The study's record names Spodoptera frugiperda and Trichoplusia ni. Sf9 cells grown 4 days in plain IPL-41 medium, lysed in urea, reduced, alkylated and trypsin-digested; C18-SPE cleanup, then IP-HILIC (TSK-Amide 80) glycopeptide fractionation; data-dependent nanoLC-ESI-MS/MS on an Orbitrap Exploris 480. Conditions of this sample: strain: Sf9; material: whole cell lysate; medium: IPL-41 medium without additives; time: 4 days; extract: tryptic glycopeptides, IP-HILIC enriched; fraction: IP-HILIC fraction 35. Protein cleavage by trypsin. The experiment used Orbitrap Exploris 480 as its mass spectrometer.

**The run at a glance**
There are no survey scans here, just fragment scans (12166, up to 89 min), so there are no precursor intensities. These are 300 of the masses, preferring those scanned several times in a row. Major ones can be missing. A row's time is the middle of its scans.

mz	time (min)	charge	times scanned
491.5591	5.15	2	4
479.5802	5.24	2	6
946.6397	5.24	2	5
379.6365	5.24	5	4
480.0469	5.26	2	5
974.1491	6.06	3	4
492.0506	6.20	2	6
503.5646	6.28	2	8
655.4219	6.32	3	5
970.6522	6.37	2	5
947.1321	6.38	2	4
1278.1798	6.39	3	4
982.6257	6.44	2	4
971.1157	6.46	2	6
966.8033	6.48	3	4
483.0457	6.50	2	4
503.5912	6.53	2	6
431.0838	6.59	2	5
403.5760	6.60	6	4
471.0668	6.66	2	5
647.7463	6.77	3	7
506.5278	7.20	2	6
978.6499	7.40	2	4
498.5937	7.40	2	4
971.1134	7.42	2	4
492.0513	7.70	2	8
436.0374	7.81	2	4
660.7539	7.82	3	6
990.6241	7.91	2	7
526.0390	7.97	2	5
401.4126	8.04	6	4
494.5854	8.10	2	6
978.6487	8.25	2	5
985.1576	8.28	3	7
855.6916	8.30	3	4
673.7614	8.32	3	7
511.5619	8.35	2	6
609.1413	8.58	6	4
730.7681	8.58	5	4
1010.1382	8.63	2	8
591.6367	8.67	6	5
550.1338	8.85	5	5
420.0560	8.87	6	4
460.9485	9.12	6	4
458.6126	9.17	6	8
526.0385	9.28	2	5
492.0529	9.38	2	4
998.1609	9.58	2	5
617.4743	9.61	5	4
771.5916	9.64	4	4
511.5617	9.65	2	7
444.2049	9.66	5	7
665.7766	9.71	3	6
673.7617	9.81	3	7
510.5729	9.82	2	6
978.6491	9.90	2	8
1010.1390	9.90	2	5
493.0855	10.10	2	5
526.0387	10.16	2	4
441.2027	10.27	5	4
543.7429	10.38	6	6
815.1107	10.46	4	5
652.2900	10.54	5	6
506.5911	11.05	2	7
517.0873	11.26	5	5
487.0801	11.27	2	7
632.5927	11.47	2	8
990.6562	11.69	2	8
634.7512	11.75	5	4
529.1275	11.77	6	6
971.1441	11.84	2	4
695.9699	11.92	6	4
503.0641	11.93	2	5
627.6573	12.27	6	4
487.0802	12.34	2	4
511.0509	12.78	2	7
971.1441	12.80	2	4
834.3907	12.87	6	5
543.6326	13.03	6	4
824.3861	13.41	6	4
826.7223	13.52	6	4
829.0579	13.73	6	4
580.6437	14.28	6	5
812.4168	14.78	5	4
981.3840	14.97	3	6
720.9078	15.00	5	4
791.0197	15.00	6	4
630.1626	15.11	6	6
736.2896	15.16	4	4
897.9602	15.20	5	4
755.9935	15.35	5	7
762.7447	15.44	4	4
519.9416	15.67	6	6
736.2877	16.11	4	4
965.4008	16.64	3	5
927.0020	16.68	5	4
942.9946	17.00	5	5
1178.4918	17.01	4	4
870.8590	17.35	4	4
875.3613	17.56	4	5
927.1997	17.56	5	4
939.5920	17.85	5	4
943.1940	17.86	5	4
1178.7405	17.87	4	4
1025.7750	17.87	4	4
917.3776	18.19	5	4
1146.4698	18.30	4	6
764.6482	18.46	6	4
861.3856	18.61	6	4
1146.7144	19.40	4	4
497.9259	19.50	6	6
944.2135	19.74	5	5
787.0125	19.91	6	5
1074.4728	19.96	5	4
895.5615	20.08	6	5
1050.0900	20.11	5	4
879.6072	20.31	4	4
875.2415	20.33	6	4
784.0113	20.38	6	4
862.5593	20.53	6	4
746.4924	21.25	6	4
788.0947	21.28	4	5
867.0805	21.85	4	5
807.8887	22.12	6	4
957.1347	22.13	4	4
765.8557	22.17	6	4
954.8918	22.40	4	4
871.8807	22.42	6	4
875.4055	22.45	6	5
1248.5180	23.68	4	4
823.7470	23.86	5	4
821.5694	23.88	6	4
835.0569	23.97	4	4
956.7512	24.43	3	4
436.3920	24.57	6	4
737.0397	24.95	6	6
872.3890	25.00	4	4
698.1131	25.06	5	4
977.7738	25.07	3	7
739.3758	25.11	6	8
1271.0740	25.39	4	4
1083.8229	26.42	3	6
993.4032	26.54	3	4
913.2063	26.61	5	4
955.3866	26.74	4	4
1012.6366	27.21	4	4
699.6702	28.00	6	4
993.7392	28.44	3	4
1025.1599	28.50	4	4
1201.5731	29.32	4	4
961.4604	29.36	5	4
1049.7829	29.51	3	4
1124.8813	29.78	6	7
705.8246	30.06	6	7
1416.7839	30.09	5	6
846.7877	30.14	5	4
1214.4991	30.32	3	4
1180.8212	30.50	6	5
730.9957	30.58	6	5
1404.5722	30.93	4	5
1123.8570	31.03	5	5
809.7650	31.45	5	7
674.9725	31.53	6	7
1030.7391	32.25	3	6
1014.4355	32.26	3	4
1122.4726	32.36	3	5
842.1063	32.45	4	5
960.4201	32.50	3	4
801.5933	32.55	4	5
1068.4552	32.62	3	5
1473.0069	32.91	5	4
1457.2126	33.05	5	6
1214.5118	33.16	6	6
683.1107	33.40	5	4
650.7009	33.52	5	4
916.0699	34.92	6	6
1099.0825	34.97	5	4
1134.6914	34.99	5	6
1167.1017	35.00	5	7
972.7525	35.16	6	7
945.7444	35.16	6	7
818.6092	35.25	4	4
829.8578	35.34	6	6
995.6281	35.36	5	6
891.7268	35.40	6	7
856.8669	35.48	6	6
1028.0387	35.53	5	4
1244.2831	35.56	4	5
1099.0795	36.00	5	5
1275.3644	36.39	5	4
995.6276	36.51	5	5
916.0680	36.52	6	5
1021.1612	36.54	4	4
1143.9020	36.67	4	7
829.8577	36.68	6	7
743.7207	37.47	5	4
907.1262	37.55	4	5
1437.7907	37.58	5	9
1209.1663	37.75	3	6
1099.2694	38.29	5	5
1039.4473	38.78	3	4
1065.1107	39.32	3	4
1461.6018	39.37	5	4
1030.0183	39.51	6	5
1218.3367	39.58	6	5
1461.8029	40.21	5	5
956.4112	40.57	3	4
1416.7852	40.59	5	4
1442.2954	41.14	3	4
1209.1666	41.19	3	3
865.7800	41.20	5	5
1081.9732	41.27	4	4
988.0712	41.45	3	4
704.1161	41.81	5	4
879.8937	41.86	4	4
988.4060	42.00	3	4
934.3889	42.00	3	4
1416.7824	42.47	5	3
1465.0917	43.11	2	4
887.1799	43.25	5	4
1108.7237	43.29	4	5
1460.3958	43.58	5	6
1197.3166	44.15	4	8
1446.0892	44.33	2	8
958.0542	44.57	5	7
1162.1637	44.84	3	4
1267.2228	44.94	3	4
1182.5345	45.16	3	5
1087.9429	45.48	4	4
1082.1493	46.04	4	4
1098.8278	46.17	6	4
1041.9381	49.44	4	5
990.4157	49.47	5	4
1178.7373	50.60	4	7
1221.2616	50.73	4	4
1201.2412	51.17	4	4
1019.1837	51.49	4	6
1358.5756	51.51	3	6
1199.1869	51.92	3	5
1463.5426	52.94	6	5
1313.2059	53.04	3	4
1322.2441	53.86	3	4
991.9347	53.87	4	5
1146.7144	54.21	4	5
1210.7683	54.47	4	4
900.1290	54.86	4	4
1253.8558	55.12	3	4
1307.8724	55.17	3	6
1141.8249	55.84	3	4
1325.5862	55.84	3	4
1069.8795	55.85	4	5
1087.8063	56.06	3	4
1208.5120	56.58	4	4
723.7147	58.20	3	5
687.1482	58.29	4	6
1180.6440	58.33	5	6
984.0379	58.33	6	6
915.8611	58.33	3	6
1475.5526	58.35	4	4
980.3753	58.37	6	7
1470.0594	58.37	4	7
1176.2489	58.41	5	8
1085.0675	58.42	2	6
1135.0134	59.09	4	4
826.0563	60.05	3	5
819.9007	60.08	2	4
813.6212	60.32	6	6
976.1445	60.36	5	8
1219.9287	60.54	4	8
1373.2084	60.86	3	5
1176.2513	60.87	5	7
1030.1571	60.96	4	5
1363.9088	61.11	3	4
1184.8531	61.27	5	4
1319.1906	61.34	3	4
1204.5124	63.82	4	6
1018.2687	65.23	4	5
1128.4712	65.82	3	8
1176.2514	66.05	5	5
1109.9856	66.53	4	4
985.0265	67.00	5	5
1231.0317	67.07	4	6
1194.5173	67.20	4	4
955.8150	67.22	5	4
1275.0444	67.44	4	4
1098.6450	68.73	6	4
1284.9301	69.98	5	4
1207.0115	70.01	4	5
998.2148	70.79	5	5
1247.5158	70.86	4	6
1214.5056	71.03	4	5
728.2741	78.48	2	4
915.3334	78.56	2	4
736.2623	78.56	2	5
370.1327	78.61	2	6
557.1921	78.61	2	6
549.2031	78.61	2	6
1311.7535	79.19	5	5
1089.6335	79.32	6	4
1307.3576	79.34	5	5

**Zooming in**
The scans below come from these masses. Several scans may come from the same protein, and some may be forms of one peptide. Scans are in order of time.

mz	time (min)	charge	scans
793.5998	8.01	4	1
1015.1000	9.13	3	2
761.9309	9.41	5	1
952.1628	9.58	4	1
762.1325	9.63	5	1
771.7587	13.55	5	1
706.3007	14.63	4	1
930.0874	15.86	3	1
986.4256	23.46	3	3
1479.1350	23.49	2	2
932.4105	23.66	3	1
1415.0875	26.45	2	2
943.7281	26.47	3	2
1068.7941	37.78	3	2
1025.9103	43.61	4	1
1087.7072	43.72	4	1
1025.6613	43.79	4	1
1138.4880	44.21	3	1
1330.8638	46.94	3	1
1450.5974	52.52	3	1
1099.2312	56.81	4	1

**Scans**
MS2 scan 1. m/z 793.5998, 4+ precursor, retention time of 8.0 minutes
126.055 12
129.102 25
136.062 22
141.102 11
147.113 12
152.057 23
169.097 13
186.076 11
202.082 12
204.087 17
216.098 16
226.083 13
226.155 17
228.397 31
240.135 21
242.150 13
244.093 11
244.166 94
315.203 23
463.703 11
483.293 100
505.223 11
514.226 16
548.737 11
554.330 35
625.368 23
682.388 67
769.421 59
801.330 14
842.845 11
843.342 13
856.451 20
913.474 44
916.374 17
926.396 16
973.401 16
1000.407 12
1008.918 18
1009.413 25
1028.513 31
Peptide call: KNHEESSNTSNSN[Deamidated]GNTENAQNGSSGAAPAAPK
ID confidence: likely
Other possibilities: KNHEESSNTSNSNGN[Deamidated]TENAQNGSSGAAPAAPK [long shot]; KNHEESSNTSN[Deamidated]SNGNTENAQNGSSGAAPAAPK [long shot]
From: RING-type E3 ubiquitin transferase (LOC118264175, A0A2H1VGA3)
Annotation, assuming the first:
129.10  y(1)-H2O
141.10  internal AP-CO
147.11  y(1)
169.10  internal AP
202.08  internal SN
216.10  internal NT
226.08  internal EN-H2O
226.16  y(2)-H2O
240.14  internal AAP
242.15  y(5)(2+)
244.09  internal EN
244.17  y(2)
315.20  y(3)
463.70  b(8)(2+)
483.29  y(5)
505.22  b(9)-H2O(2+)
514.23  b(9)(2+)
548.74  b(10)-H2O(2+)
554.33  y(6)
625.37  y(7)
682.39  y(8)
769.42  y(9)
801.33  b(15)(2+)
842.85  b(16)-H2O(2+)
843.34  b(16)-NH3(2+)
856.45  y(10)
913.47  y(11)
916.37  b(17)(2+)
926.40  b(8)
973.40  b(18)(2+)
1008.92  b(19)(2+)
1009.41  b(19)(2+) M+1

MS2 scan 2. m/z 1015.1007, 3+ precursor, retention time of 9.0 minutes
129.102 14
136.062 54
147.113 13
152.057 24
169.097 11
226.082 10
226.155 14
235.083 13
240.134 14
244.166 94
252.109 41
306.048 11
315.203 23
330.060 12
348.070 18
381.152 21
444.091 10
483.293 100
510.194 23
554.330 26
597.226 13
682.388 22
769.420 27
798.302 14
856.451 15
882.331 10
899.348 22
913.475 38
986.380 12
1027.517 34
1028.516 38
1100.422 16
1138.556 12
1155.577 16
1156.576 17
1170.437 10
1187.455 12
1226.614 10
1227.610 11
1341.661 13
Peptide call: NHEESSNTSNSN[Deamidated]GNTENAQNGSSGAAPAAPK
ID confidence: toss-up
Other possibilities: NHEESSNTSNSNGNTEN[Deamidated]AQNGSSGAAPAAPK [long shot]; NHEESSNTSNSNGN[Deamidated]TENAQNGSSGAAPAAPK [long shot]; NHEESSNTSNSNGNTENAQNGSSGAAPAAPK as its M+1 isotope [long shot]
From: RING-type E3 ubiquitin transferase (LOC118264175, A0A2H1VGA3)
Annotation, assuming the first:
129.10  y(1)-H2O
147.11  y(1)
169.10  internal AP
226.16  y(2)-H2O
235.08  b(2)-NH3
240.13  internal AAP
244.17  y(2)
252.11  b(2)
315.20  y(3)
381.15  b(3)
483.29  y(5)
510.19  b(4)
554.33  y(6)
597.23  b(5)
682.39  y(8)
769.42  y(9)
798.30  b(7)
856.45  y(10)
882.33  b(8)-NH3
899.35  b(8)
913.48  y(11)
986.38  b(9)
1027.52  y(12)
1028.52  y(12) M+1
1100.42  b(10)
1138.56  y(13)-NH3
1155.58  y(13)
1156.58  y(13) M+1
1170.44  b(11)-NH3
1187.46  b(11)
1226.61  y(14)
1227.61  y(14) M+1

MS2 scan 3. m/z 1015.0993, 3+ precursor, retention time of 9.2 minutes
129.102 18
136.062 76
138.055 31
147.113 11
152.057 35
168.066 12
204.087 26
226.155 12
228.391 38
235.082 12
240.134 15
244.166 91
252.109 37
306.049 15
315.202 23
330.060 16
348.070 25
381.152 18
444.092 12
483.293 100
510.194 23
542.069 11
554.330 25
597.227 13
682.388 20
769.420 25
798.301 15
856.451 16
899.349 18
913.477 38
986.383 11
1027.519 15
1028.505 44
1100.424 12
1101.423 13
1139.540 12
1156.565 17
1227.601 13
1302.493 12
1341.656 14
Peptide call: NHEESSNTSNSNGNTENAQN[Deamidated]GSSGAAPAAPK
ID confidence: very likely
From: RING-type E3 ubiquitin transferase (LOC118264175, A0A2H1VGA3)
Annotation:
129.10  y(1)-H2O
147.11  y(1)
226.16  y(2)-H2O
235.08  b(2)-NH3
240.13  internal AAP
244.17  y(2)
252.11  b(2)
315.20  y(3)
381.15  b(3)
483.29  y(5)
510.19  b(4)
554.33  y(6)
597.23  b(5)
682.39  y(8)
769.42  y(9)
798.30  b(7)
856.45  y(10)
899.35  b(8)
913.48  y(11)
986.38  b(9)
1028.51  y(12)
1100.42  b(10)
1101.42  b(10) M+1
1139.54  y(13)-NH3
1156.57  y(13)
1227.60  y(14)

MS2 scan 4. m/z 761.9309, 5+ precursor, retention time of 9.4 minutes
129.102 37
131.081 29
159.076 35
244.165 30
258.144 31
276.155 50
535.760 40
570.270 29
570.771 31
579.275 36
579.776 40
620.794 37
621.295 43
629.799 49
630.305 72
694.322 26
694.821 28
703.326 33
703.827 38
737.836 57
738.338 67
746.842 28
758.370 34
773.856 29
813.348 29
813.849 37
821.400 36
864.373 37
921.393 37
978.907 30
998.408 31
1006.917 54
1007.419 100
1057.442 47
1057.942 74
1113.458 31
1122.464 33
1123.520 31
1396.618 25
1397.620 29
Peptide call: GNAHHIQAGTTSTESAETGDNTNN[Deamidated]GTDSSQSTNKDEK
ID confidence: likely
Other possibilities: GNAHHIQAGTTSTESAETGDNTN[Deamidated]NGTDSSQSTNKDEK [long shot]
From: REST corepressor 3 isoform X1 (LOC118268004, A0A9R0D2W7)
Annotation, assuming the first:
129.10  y(1)-H2O
131.08  internal GT-CO
159.08  internal GT
258.14  y(2)-H2O
276.16  y(2)
535.76  b(11)-H2O(2+)
579.28  b(12)-H2O(2+)
579.78  b(12)-H2O(2+) M+1
629.80  b(13)-H2O(2+)
630.31  b(6)
694.32  b(14)-H2O(2+)
694.82  b(14)-H2O(2+) M+1
703.33  b(14)(2+)
703.83  b(14)(2+) M+1
737.84  b(15)-H2O(2+)
738.34  b(15)-H2O(2+) M+1
746.84  b(15)(2+)
758.37  b(7)
813.35  y(15)(2+)
813.85  y(15)(2+) M+1
821.40  y(7)
998.41  y(19)-NH3(2+)
1006.92  y(19)(2+)
1007.42  y(19)(2+) M+1
1057.44  y(20)(2+)
1057.94  y(20)(2+) M+1
1113.46  y(21)-NH3(2+)
1123.52  y(10)
1396.62  y(13)
1397.62  y(13) M+1

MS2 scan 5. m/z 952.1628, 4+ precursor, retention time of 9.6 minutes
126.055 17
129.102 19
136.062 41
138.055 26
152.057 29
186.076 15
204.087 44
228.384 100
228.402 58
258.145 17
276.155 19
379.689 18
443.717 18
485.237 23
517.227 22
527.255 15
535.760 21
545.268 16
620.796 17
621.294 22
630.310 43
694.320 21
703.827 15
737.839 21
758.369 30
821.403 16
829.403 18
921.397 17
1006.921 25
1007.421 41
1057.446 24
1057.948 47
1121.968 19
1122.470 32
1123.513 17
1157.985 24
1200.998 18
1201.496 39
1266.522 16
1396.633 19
Peptide call: GNAHHIQAGTTSTESAETGDNTNN[Deamidated]GTDSSQSTNKDEK
ID confidence: likely
Other possibilities: GNAHHIQAGTTSTESAETGDN[Deamidated]TNNGTDSSQSTNKDEK [long shot]; GNAHHIQAGTTSTESAETGDNTN[Deamidated]NGTDSSQSTNKDEK [long shot]
From: REST corepressor 3 isoform X1 (LOC118268004, A0A9R0D2W7)
Annotation, assuming the first:
129.10  y(1)-H2O
258.15  y(2)-H2O
276.16  y(2)
379.69  b(7)(2+)
443.72  b(9)(2+)
485.24  b(10)-H2O(2+)
517.23  b(5)
535.76  b(11)-H2O(2+)
630.31  b(6)
694.32  b(14)-H2O(2+)
737.84  b(15)-H2O(2+)
758.37  b(7)
821.40  y(7)
829.40  b(8)
1006.92  y(19)(2+)
1007.42  y(19)(2+) M+1
1057.45  y(20)(2+)
1057.95  y(20)(2+) M+1
1121.97  y(21)(2+)
1122.47  y(21)(2+) M+1
1123.51  y(10)
1201.00  y(23)(2+)
1201.50  y(23)(2+) M+1
1396.63  y(13)

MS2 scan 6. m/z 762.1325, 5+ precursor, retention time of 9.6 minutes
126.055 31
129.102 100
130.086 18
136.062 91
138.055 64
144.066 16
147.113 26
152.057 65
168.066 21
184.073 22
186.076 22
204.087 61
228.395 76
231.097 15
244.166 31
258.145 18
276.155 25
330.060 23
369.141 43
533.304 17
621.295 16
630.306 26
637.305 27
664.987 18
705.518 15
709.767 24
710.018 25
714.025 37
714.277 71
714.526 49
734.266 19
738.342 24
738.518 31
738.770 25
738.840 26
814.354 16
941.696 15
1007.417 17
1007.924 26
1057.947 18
Peptide call: GNAHHIQAGTTSTESAETGDNTNN[Deamidated]GTDSSQSTNKDEK as its M+1 isotope
ID confidence: long shot
Other possibilities: GNAHHIQAGTTSTESAETGDNTNNGTDSSQSTNKDEK as its M+2 isotope [long shot]; GNAHHIQAGTTSTESAETGDN[Deamidated]TNNGTDSSQSTNKDEK as its M+1 isotope [long shot]; GNAHHIQAGTTSTESAETGDNTN[Deamidated]NGTDSSQSTNKDEK as its M+1 isotope [long shot]
From: REST corepressor 3 isoform X1 (LOC118268004, A0A9R0D2W7), if the peptide is right
Annotation, assuming the first:
129.10  y(1)-H2O
130.09  y(1)-NH3
147.11  y(1)
258.15  y(2)-H2O
276.16  y(2)
630.31  b(6)
738.34  b(15)-NH3(2+)
738.84  b(15)-NH3(2+) M+1

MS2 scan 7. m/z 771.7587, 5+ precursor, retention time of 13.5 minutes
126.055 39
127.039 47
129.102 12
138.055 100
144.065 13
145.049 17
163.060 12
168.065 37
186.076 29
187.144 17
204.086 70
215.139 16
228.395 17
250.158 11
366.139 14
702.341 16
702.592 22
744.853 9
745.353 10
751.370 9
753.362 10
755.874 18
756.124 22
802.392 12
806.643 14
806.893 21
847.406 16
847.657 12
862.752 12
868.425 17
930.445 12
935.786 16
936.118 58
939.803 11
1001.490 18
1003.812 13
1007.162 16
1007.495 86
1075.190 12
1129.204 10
Peptide call: no peptide assigned

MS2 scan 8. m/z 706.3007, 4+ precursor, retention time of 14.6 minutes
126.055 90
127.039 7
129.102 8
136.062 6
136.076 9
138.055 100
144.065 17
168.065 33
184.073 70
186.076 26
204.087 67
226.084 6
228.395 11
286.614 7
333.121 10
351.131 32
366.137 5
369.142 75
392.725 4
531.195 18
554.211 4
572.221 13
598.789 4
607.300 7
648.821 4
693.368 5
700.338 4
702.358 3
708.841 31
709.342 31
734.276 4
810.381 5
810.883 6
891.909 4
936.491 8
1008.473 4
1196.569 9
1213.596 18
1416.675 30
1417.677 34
Peptide call: YN[Glycan:HexNAc4Hex4Fuc1]GSVEFNRK as its M+2 isotope
ID confidence: very likely
From: Protein scabrous (LOC118265668, A0A9R0CZ95)
Annotation:
129.10  y(1)-H2O
136.08  immonium Y
138.06  HexNAc fragment oxonium
144.07  HexNAc fragment oxonium
168.07  HexNAc-2H2O oxonium
186.08  HexNAc-H2O oxonium
204.09  HexNAc oxonium
366.14  HexHexNAc oxonium
607.30  Y0(2+)
693.37  y(5)
708.84  Y1(2+)
709.34  Y1(2+) M+1
810.38  Y2(2+)
810.88  Y2(2+) M+1
936.49  y(8)
1213.60  Y0
1416.68  Y1
1417.68  Y1 M+1

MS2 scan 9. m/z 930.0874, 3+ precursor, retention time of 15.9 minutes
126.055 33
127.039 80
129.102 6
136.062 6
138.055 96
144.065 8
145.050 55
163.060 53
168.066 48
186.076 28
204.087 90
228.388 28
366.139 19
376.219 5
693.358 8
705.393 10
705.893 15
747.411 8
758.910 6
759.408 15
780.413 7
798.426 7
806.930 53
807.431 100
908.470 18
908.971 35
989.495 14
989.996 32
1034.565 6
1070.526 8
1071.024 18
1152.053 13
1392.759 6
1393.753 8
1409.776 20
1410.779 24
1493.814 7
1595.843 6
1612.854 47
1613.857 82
Peptide call: unidentified

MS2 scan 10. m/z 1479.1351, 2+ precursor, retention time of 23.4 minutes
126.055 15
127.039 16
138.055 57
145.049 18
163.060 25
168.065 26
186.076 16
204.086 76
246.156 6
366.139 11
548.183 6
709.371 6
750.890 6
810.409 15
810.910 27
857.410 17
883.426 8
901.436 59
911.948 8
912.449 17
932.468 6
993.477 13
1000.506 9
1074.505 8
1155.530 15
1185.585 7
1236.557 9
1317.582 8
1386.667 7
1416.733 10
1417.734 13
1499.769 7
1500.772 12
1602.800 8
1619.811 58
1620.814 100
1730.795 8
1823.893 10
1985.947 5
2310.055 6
Peptide call: not identified

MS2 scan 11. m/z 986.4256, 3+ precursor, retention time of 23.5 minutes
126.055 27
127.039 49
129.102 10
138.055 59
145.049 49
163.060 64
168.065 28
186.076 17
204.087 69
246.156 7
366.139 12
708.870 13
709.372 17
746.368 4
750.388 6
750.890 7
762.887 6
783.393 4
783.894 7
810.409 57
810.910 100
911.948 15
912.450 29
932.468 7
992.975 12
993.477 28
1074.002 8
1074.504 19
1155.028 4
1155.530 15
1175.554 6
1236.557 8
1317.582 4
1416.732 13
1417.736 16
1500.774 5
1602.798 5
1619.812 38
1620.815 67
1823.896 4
Peptide call: KIN[Glycan:HexNAc2Hex7]ESVEELEAR
ID confidence: very likely
From: Protein scabrous (LOC118265668, A0A9R0CZ95)
Annotation:
138.06  HexNAc fragment oxonium
168.07  HexNAc-2H2O oxonium
186.08  HexNAc-H2O oxonium
204.09  HexNAc oxonium
246.16  y(2)
366.14  HexHexNAc oxonium
708.87  Y0(2+)
709.37  Y0(2+) M+1
746.37  y(6)
783.39  b(7)-NH3
810.41  Y1(2+)
810.91  Y1(2+) M+1
911.95  Y2(2+)
912.45  Y2(2+) M+1
932.47  y(8)
992.98  Y3(2+)
1074.00  Y4(2+)
1074.50  Y4(2+) M+1
1155.03  Y5(2+)
1175.55  y(10)
1416.73  Y0
1417.74  Y0 M+1
1619.81  Y1
1620.82  Y1 M+1

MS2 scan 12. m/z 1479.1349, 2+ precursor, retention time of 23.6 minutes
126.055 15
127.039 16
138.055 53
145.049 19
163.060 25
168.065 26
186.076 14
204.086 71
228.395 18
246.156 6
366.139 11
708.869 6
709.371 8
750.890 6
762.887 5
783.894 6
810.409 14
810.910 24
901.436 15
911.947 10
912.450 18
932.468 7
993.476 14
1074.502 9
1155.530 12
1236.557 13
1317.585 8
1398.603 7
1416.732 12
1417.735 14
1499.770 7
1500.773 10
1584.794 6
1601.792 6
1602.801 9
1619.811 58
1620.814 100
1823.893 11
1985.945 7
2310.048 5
Peptide call: no peptide assigned

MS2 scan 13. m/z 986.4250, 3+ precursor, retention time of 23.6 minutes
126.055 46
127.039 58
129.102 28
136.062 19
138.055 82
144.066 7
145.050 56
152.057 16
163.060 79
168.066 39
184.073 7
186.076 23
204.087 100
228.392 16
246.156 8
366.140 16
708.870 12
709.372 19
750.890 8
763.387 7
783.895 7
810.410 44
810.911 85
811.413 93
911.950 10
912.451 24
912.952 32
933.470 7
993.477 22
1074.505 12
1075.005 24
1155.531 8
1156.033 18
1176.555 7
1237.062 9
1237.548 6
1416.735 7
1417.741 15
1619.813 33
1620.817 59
Peptide call: none found

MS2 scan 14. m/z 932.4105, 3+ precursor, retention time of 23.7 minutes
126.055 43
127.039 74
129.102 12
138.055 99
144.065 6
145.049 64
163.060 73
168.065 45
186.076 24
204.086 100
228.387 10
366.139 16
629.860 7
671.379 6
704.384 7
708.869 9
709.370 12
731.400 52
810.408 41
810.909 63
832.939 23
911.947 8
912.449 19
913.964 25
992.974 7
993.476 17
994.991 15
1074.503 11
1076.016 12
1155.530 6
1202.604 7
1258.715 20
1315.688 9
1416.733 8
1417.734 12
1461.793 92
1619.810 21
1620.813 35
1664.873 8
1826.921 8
Peptide call: no peptide assigned

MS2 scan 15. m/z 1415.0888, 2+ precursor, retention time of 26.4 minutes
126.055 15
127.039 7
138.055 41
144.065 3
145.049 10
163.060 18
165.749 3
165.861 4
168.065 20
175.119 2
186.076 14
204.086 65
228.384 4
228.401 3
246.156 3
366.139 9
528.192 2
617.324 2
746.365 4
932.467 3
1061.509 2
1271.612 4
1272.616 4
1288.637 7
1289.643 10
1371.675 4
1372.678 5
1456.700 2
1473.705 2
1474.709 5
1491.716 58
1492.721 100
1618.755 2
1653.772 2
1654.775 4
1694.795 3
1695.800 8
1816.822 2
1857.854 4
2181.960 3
Peptide call: IN[Glycan:HexNAc2Hex7]ESVEELEAR
ID confidence: very likely
From: Protein scabrous (LOC118265668, A0A9R0CZ95)
Annotation:
138.06  HexNAc fragment oxonium
144.07  HexNAc fragment oxonium
168.07  HexNAc-2H2O oxonium
175.12  y(1)
186.08  HexNAc-H2O oxonium
204.09  HexNAc oxonium
246.16  y(2)
366.14  HexHexNAc oxonium
528.19  Hex2HexNAc oxonium
617.32  y(5)
746.37  y(6)
932.47  y(8)
1061.51  y(9)
1288.64  Y0
1289.64  Y0 M+1
1491.72  Y1
1492.72  Y1 M+1
1694.80  Y2

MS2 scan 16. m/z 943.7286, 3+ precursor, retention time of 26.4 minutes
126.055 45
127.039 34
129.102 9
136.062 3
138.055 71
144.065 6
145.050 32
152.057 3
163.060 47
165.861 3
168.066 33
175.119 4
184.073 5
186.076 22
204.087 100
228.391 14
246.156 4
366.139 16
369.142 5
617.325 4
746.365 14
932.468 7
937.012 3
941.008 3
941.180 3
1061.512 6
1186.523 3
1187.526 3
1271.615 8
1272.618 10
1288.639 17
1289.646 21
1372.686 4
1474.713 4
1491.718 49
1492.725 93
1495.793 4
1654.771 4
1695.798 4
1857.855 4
Peptide call: IN[Glycan:HexNAc2Hex7]ESVEELEAR
ID confidence: very likely
From: Protein scabrous (LOC118265668, A0A9R0CZ95)
Annotation:
138.06  HexNAc fragment oxonium
144.07  HexNAc fragment oxonium
168.07  HexNAc-2H2O oxonium
175.12  y(1)
186.08  HexNAc-H2O oxonium
204.09  HexNAc oxonium
246.16  y(2)
366.14  HexHexNAc oxonium
617.33  y(5)
746.37  y(6)
932.47  y(8)
1061.51  y(9)
1288.64  Y0
1289.65  Y0 M+1
1491.72  Y1

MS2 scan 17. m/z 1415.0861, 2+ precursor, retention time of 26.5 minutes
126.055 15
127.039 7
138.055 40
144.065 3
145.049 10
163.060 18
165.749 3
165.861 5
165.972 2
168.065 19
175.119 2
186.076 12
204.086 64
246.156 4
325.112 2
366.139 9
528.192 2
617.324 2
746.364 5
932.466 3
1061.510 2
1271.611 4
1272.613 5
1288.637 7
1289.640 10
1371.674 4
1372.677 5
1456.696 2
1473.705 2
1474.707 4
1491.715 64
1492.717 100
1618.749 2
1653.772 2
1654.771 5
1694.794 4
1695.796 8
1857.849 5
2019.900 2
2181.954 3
Peptide call: IN[Glycan:HexNAc2Hex7]ESVEELEAR
ID confidence: very likely
From: Protein scabrous (LOC118265668, A0A9R0CZ95)
Annotation:
138.06  HexNAc fragment oxonium
144.07  HexNAc fragment oxonium
168.07  HexNAc-2H2O oxonium
175.12  y(1)
186.08  HexNAc-H2O oxonium
204.09  HexNAc oxonium
246.16  y(2)
366.14  HexHexNAc oxonium
528.19  Hex2HexNAc oxonium
617.32  y(5)
746.36  y(6)
932.47  y(8)
1061.51  y(9)
1288.64  Y0
1289.64  Y0 M+1
1491.72  Y1
1492.72  Y1 M+1
1694.79  Y2
1695.80  Y2 M+1

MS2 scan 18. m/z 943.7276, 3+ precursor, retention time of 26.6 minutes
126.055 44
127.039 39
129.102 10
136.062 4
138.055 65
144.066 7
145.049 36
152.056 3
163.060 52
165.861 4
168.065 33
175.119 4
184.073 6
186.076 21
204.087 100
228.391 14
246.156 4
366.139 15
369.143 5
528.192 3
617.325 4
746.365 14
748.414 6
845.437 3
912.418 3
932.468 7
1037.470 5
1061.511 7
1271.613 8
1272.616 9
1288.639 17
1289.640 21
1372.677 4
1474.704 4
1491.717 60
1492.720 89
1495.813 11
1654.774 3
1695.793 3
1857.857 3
Peptide call: IN[Glycan:HexNAc2Hex7]ESVEELEAR
ID confidence: very likely
From: Protein scabrous (LOC118265668, A0A9R0CZ95)
Annotation:
138.06  HexNAc fragment oxonium
144.07  HexNAc fragment oxonium
168.07  HexNAc-2H2O oxonium
175.12  y(1)
186.08  HexNAc-H2O oxonium
204.09  HexNAc oxonium
246.16  y(2)
366.14  HexHexNAc oxonium
528.19  Hex2HexNAc oxonium
617.33  y(5)
746.37  y(6)
845.44  y(7)
932.47  y(8)
1061.51  y(9)
1288.64  Y0
1289.64  Y0 M+1
1491.72  Y1
1492.72  Y1 M+1

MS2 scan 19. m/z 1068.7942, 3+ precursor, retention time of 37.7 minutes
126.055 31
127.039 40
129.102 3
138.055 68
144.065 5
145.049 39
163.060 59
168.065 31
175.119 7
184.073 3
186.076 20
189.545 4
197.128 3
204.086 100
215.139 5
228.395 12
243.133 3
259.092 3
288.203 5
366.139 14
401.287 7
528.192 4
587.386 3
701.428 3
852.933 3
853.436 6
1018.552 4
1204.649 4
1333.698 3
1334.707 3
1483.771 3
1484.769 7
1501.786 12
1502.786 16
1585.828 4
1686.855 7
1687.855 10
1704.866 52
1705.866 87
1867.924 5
Peptide call: ELEESVN[Glycan:HexNAc2Hex8]NSVLLR
ID confidence: very likely
From: Protein scabrous (LOC118265668, A0A9R0CZ95)
Annotation:
138.06  HexNAc fragment oxonium
144.07  HexNAc fragment oxonium
168.07  HexNAc-2H2O oxonium
175.12  y(1)
186.08  HexNAc-H2O oxonium
204.09  HexNAc oxonium
215.14  a(2)
243.13  b(2)
259.09  internal EE
288.20  y(2)
366.14  HexHexNAc oxonium
401.29  y(3)
528.19  Hex2HexNAc oxonium
587.39  y(5)
701.43  y(6)
852.93  Y1(2+)
853.44  Y1(2+) M+1
1501.79  Y0
1502.79  Y0 M+1
1704.87  Y1
1705.87  Y1 M+1

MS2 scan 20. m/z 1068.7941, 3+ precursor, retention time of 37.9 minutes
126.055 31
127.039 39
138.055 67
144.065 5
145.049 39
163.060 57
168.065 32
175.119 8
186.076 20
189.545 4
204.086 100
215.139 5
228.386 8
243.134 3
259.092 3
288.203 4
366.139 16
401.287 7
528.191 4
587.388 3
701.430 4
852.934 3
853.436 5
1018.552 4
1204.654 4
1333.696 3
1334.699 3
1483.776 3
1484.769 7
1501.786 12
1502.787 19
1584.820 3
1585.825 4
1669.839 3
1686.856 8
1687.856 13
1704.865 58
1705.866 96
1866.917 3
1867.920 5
Peptide call: ELEESVN[Glycan:HexNAc2Hex8]NSVLLR
ID confidence: very likely
From: Protein scabrous (LOC118265668, A0A9R0CZ95)
Annotation:
138.06  HexNAc fragment oxonium
144.07  HexNAc fragment oxonium
168.07  HexNAc-2H2O oxonium
175.12  y(1)
186.08  HexNAc-H2O oxonium
204.09  HexNAc oxonium
215.14  a(2)
243.13  b(2)
259.09  internal EE
288.20  y(2)
366.14  HexHexNAc oxonium
401.29  y(3)
528.19  Hex2HexNAc oxonium
587.39  y(5)
701.43  y(6)
852.93  Y1(2+)
853.44  Y1(2+) M+1
1501.79  Y0
1502.79  Y0 M+1
1704.87  Y1
1705.87  Y1 M+1

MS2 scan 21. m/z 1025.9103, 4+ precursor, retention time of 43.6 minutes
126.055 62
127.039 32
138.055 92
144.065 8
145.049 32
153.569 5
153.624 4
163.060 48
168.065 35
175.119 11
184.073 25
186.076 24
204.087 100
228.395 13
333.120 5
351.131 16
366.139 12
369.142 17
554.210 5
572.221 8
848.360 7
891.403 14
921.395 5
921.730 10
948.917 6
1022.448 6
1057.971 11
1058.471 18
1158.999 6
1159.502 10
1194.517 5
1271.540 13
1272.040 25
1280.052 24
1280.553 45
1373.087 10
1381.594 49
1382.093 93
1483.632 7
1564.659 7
Peptide call: GN[Glycan:HexNAc2Hex7]ASDAFDYQNHMEFSAIDRDR as its M+1 isotope
ID confidence: very likely
From: Protein scabrous (LOC118265668, A0A9R0CZ95)
Annotation:
138.06  HexNAc fragment oxonium
144.07  HexNAc fragment oxonium
168.07  HexNAc-2H2O oxonium
175.12  y(1)
186.08  HexNAc-H2O oxonium
204.09  HexNAc oxonium
366.14  HexHexNAc oxonium
891.40  y(14)(2+)
921.40  Y1(3+)
921.73  Y1(3+) M+1
948.92  y(15)(2+)
1022.45  y(16)(2+)
1057.97  y(17)(2+)
1058.47  y(17)(2+) M+1
1159.00  y(19)(2+)
1159.50  y(19)(2+) M+1
1194.52  y(20)(2+)
1280.05  Y0(2+)
1280.55  Y0(2+) M+1
1381.59  Y1(2+)
1382.09  Y1(2+) M+1

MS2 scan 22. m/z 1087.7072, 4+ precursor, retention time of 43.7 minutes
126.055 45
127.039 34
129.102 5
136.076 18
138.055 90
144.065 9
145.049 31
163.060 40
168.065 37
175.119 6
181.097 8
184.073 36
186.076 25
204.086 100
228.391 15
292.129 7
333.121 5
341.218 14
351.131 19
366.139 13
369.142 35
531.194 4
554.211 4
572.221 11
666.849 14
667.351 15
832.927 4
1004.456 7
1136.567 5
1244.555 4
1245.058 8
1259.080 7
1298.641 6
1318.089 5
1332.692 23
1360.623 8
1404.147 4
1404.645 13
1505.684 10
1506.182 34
Peptide call: YQGGDVN[Glycan:HexNAc2Hex7]C[Carbamidomethyl]SYSMIPVGHFQHQNLR
ID confidence: very likely
From: Guanylate cyclase (LOC118267003, A0A2H1WKG2)
Annotation:
136.08  immonium Y
138.06  HexNAc fragment oxonium
144.07  HexNAc fragment oxonium
168.07  HexNAc-2H2O oxonium
175.12  y(1)
186.08  HexNAc-H2O oxonium
204.09  HexNAc oxonium
292.13  b(2)
366.14  HexHexNAc oxonium
666.85  y(11)(2+)
667.35  y(11)(2+) M+1
1136.57  y(9)
1332.69  y(11)
1404.15  Y0(2+)
1505.68  Y1(2+)
1506.18  Y1(2+) M+1

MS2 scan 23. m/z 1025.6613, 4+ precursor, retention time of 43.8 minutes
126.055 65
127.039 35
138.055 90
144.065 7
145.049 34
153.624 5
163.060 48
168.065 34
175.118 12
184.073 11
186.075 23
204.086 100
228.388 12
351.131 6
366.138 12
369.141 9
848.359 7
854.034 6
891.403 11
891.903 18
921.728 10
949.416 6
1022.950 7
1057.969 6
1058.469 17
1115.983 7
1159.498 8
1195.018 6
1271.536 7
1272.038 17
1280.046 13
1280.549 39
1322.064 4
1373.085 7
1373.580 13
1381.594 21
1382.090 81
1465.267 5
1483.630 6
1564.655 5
Peptide call: no peptide assigned

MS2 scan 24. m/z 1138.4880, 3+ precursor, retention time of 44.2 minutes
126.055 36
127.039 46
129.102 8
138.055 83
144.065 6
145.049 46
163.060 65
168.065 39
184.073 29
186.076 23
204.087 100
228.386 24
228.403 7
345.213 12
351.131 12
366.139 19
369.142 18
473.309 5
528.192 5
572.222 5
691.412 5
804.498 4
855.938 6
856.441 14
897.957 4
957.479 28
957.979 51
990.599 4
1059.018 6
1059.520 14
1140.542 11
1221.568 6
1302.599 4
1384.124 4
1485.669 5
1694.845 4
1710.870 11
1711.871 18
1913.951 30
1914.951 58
Peptide call: ADSEGN[Glycan:HexNAc2Hex8]FSVLAFKPTK
ID confidence: very likely
From: Guanylate cyclase (LOC118267003, A0A2H1WKG2)
Annotation:
129.10  y(1)-H2O
138.06  HexNAc fragment oxonium
144.07  HexNAc fragment oxonium
168.07  HexNAc-2H2O oxonium
186.08  HexNAc-H2O oxonium
204.09  HexNAc oxonium
345.21  y(3)
366.14  HexHexNAc oxonium
473.31  y(4)
528.19  Hex2HexNAc oxonium
691.41  y(6)
804.50  y(7)
855.94  Y0(2+)
957.48  Y1(2+)
957.98  Y1(2+) M+1
990.60  y(9)
1059.02  Y2(2+)
1059.52  Y2(2+) M+1
1710.87  Y0
1711.87  Y0 M+1
1913.95  Y1
1914.95  Y1 M+1

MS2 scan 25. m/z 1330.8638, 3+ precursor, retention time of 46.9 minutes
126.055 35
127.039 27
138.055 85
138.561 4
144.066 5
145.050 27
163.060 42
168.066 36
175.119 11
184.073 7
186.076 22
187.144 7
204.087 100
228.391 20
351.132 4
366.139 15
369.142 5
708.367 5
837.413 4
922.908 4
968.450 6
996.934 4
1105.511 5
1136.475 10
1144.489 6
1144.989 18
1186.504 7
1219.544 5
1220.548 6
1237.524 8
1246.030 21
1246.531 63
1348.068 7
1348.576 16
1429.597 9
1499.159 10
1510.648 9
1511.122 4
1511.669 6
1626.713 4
Peptide call: GNASDAFDYQNHMEFSAIDR with an N-glycan of about 1703 Da, composition not settled
ID confidence: very likely
From: Protein scabrous (LOC118265668, A0A9R0CZ95)
Annotation:
138.06  HexNAc fragment oxonium
144.07  HexNAc fragment oxonium
168.07  HexNAc-2H2O oxonium
175.12  y(1)
186.08  HexNAc-H2O oxonium
204.09  HexNAc oxonium
366.14  HexHexNAc oxonium
708.37  y(6)
837.41  y(7)
968.45  y(8)
1105.51  y(9)
1144.49  Y0(2+)
1219.54  y(10)
1220.55  y(10) M+1
1246.03  Y1(2+)

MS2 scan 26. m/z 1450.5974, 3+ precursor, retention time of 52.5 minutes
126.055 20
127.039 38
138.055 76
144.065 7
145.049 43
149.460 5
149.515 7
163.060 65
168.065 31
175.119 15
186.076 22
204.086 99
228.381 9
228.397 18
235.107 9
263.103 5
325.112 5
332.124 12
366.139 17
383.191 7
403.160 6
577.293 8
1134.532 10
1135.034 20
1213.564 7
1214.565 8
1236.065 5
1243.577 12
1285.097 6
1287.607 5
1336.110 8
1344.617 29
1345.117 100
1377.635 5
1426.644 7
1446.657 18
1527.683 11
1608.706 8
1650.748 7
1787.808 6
Peptide call: unknown

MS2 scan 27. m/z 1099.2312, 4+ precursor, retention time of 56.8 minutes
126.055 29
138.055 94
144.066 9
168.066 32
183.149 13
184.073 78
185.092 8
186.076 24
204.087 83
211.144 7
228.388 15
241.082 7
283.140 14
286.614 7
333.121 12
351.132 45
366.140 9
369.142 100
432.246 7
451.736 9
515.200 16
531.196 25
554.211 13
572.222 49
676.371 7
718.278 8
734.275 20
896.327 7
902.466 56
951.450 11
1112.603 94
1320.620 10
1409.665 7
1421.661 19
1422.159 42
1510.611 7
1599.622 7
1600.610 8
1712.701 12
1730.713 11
Peptide call: no confident match

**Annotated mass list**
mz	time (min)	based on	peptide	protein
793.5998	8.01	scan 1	KNHEESSNTSNSN[Deamidated]GNTENAQNGSSGAAPAAPK (site uncertain)	RING-type E3 ubiquitin transferase (A0A2H1VGA3)
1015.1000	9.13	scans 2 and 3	NHEESSNTSNSNGNTENAQN[Deamidated]GSSGAAPAAPK	RING-type E3 ubiquitin transferase (A0A2H1VGA3)
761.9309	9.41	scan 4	GNAHHIQAGTTSTESAETGDNTNN[Deamidated]GTDSSQSTNKDEK (site uncertain)	REST corepressor 3 isoform X1 (A0A9R0D2W7)
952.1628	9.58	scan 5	GNAHHIQAGTTSTESAETGDNTNN[Deamidated]GTDSSQSTNKDEK (site uncertain)	REST corepressor 3 isoform X1 (A0A9R0D2W7)
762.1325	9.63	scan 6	GNAHHIQAGTTSTESAETGDNTNN[Deamidated]GTDSSQSTNKDEK as its M+1 isotope (only a guess)	REST corepressor 3 isoform X1 (A0A9R0D2W7), if the peptide is right
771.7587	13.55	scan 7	no label	-
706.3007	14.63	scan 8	YN[Glycan:HexNAc4Hex4Fuc1]GSVEFNRK as its M+2 isotope	Protein scabrous (A0A9R0CZ95)
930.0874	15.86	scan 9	no label	-
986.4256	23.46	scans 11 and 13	KIN[Glycan:HexNAc2Hex7]ESVEELEAR	Protein scabrous (A0A9R0CZ95)
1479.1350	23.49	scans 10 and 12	no label	-
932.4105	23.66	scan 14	no label	-
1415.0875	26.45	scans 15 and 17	IN[Glycan:HexNAc2Hex7]ESVEELEAR	Protein scabrous (A0A9R0CZ95)
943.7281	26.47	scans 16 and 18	IN[Glycan:HexNAc2Hex7]ESVEELEAR	Protein scabrous (A0A9R0CZ95)
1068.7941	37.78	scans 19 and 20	ELEESVN[Glycan:HexNAc2Hex8]NSVLLR	Protein scabrous (A0A9R0CZ95)
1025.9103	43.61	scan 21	GN[Glycan:HexNAc2Hex7]ASDAFDYQNHMEFSAIDRDR as its M+1 isotope	Protein scabrous (A0A9R0CZ95)
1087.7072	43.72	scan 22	YQGGDVN[Glycan:HexNAc2Hex7]C[Carbamidomethyl]SYSMIPVGHFQHQNLR	Guanylate cyclase (A0A2H1WKG2)
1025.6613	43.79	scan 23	no label	-
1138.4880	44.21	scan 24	ADSEGN[Glycan:HexNAc2Hex8]FSVLAFKPTK	Guanylate cyclase (A0A2H1WKG2)
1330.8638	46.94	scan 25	GNASDAFDYQNHMEFSAIDR, glycosylated (about 1703 Da of glycan, composition uncertain)	Protein scabrous (A0A9R0CZ95)
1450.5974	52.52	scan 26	no label	-
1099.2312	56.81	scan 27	no label	-

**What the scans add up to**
- Scans 1, 2 and 3: 2 peptides of RING-type E3 ubiquitin transferase (LOC118264175, A0A2H1VGA3). These scans cover residues 156-187 of its 380 residues.
- Scans 8, 11, 15, 16, 17, 18, 19, 20, 21 and 25: 6 peptides of Protein scabrous (LOC118265668, A0A9R0CZ95). These scans cover residues 92-104, 362-373, 465-474 and 544-565 of its 625 residues.
- Scans 22 and 24: 2 peptides of Guanylate cyclase (LOC118267003, A0A2H1WKG2). These scans cover residues 414-453 of its 1335 residues.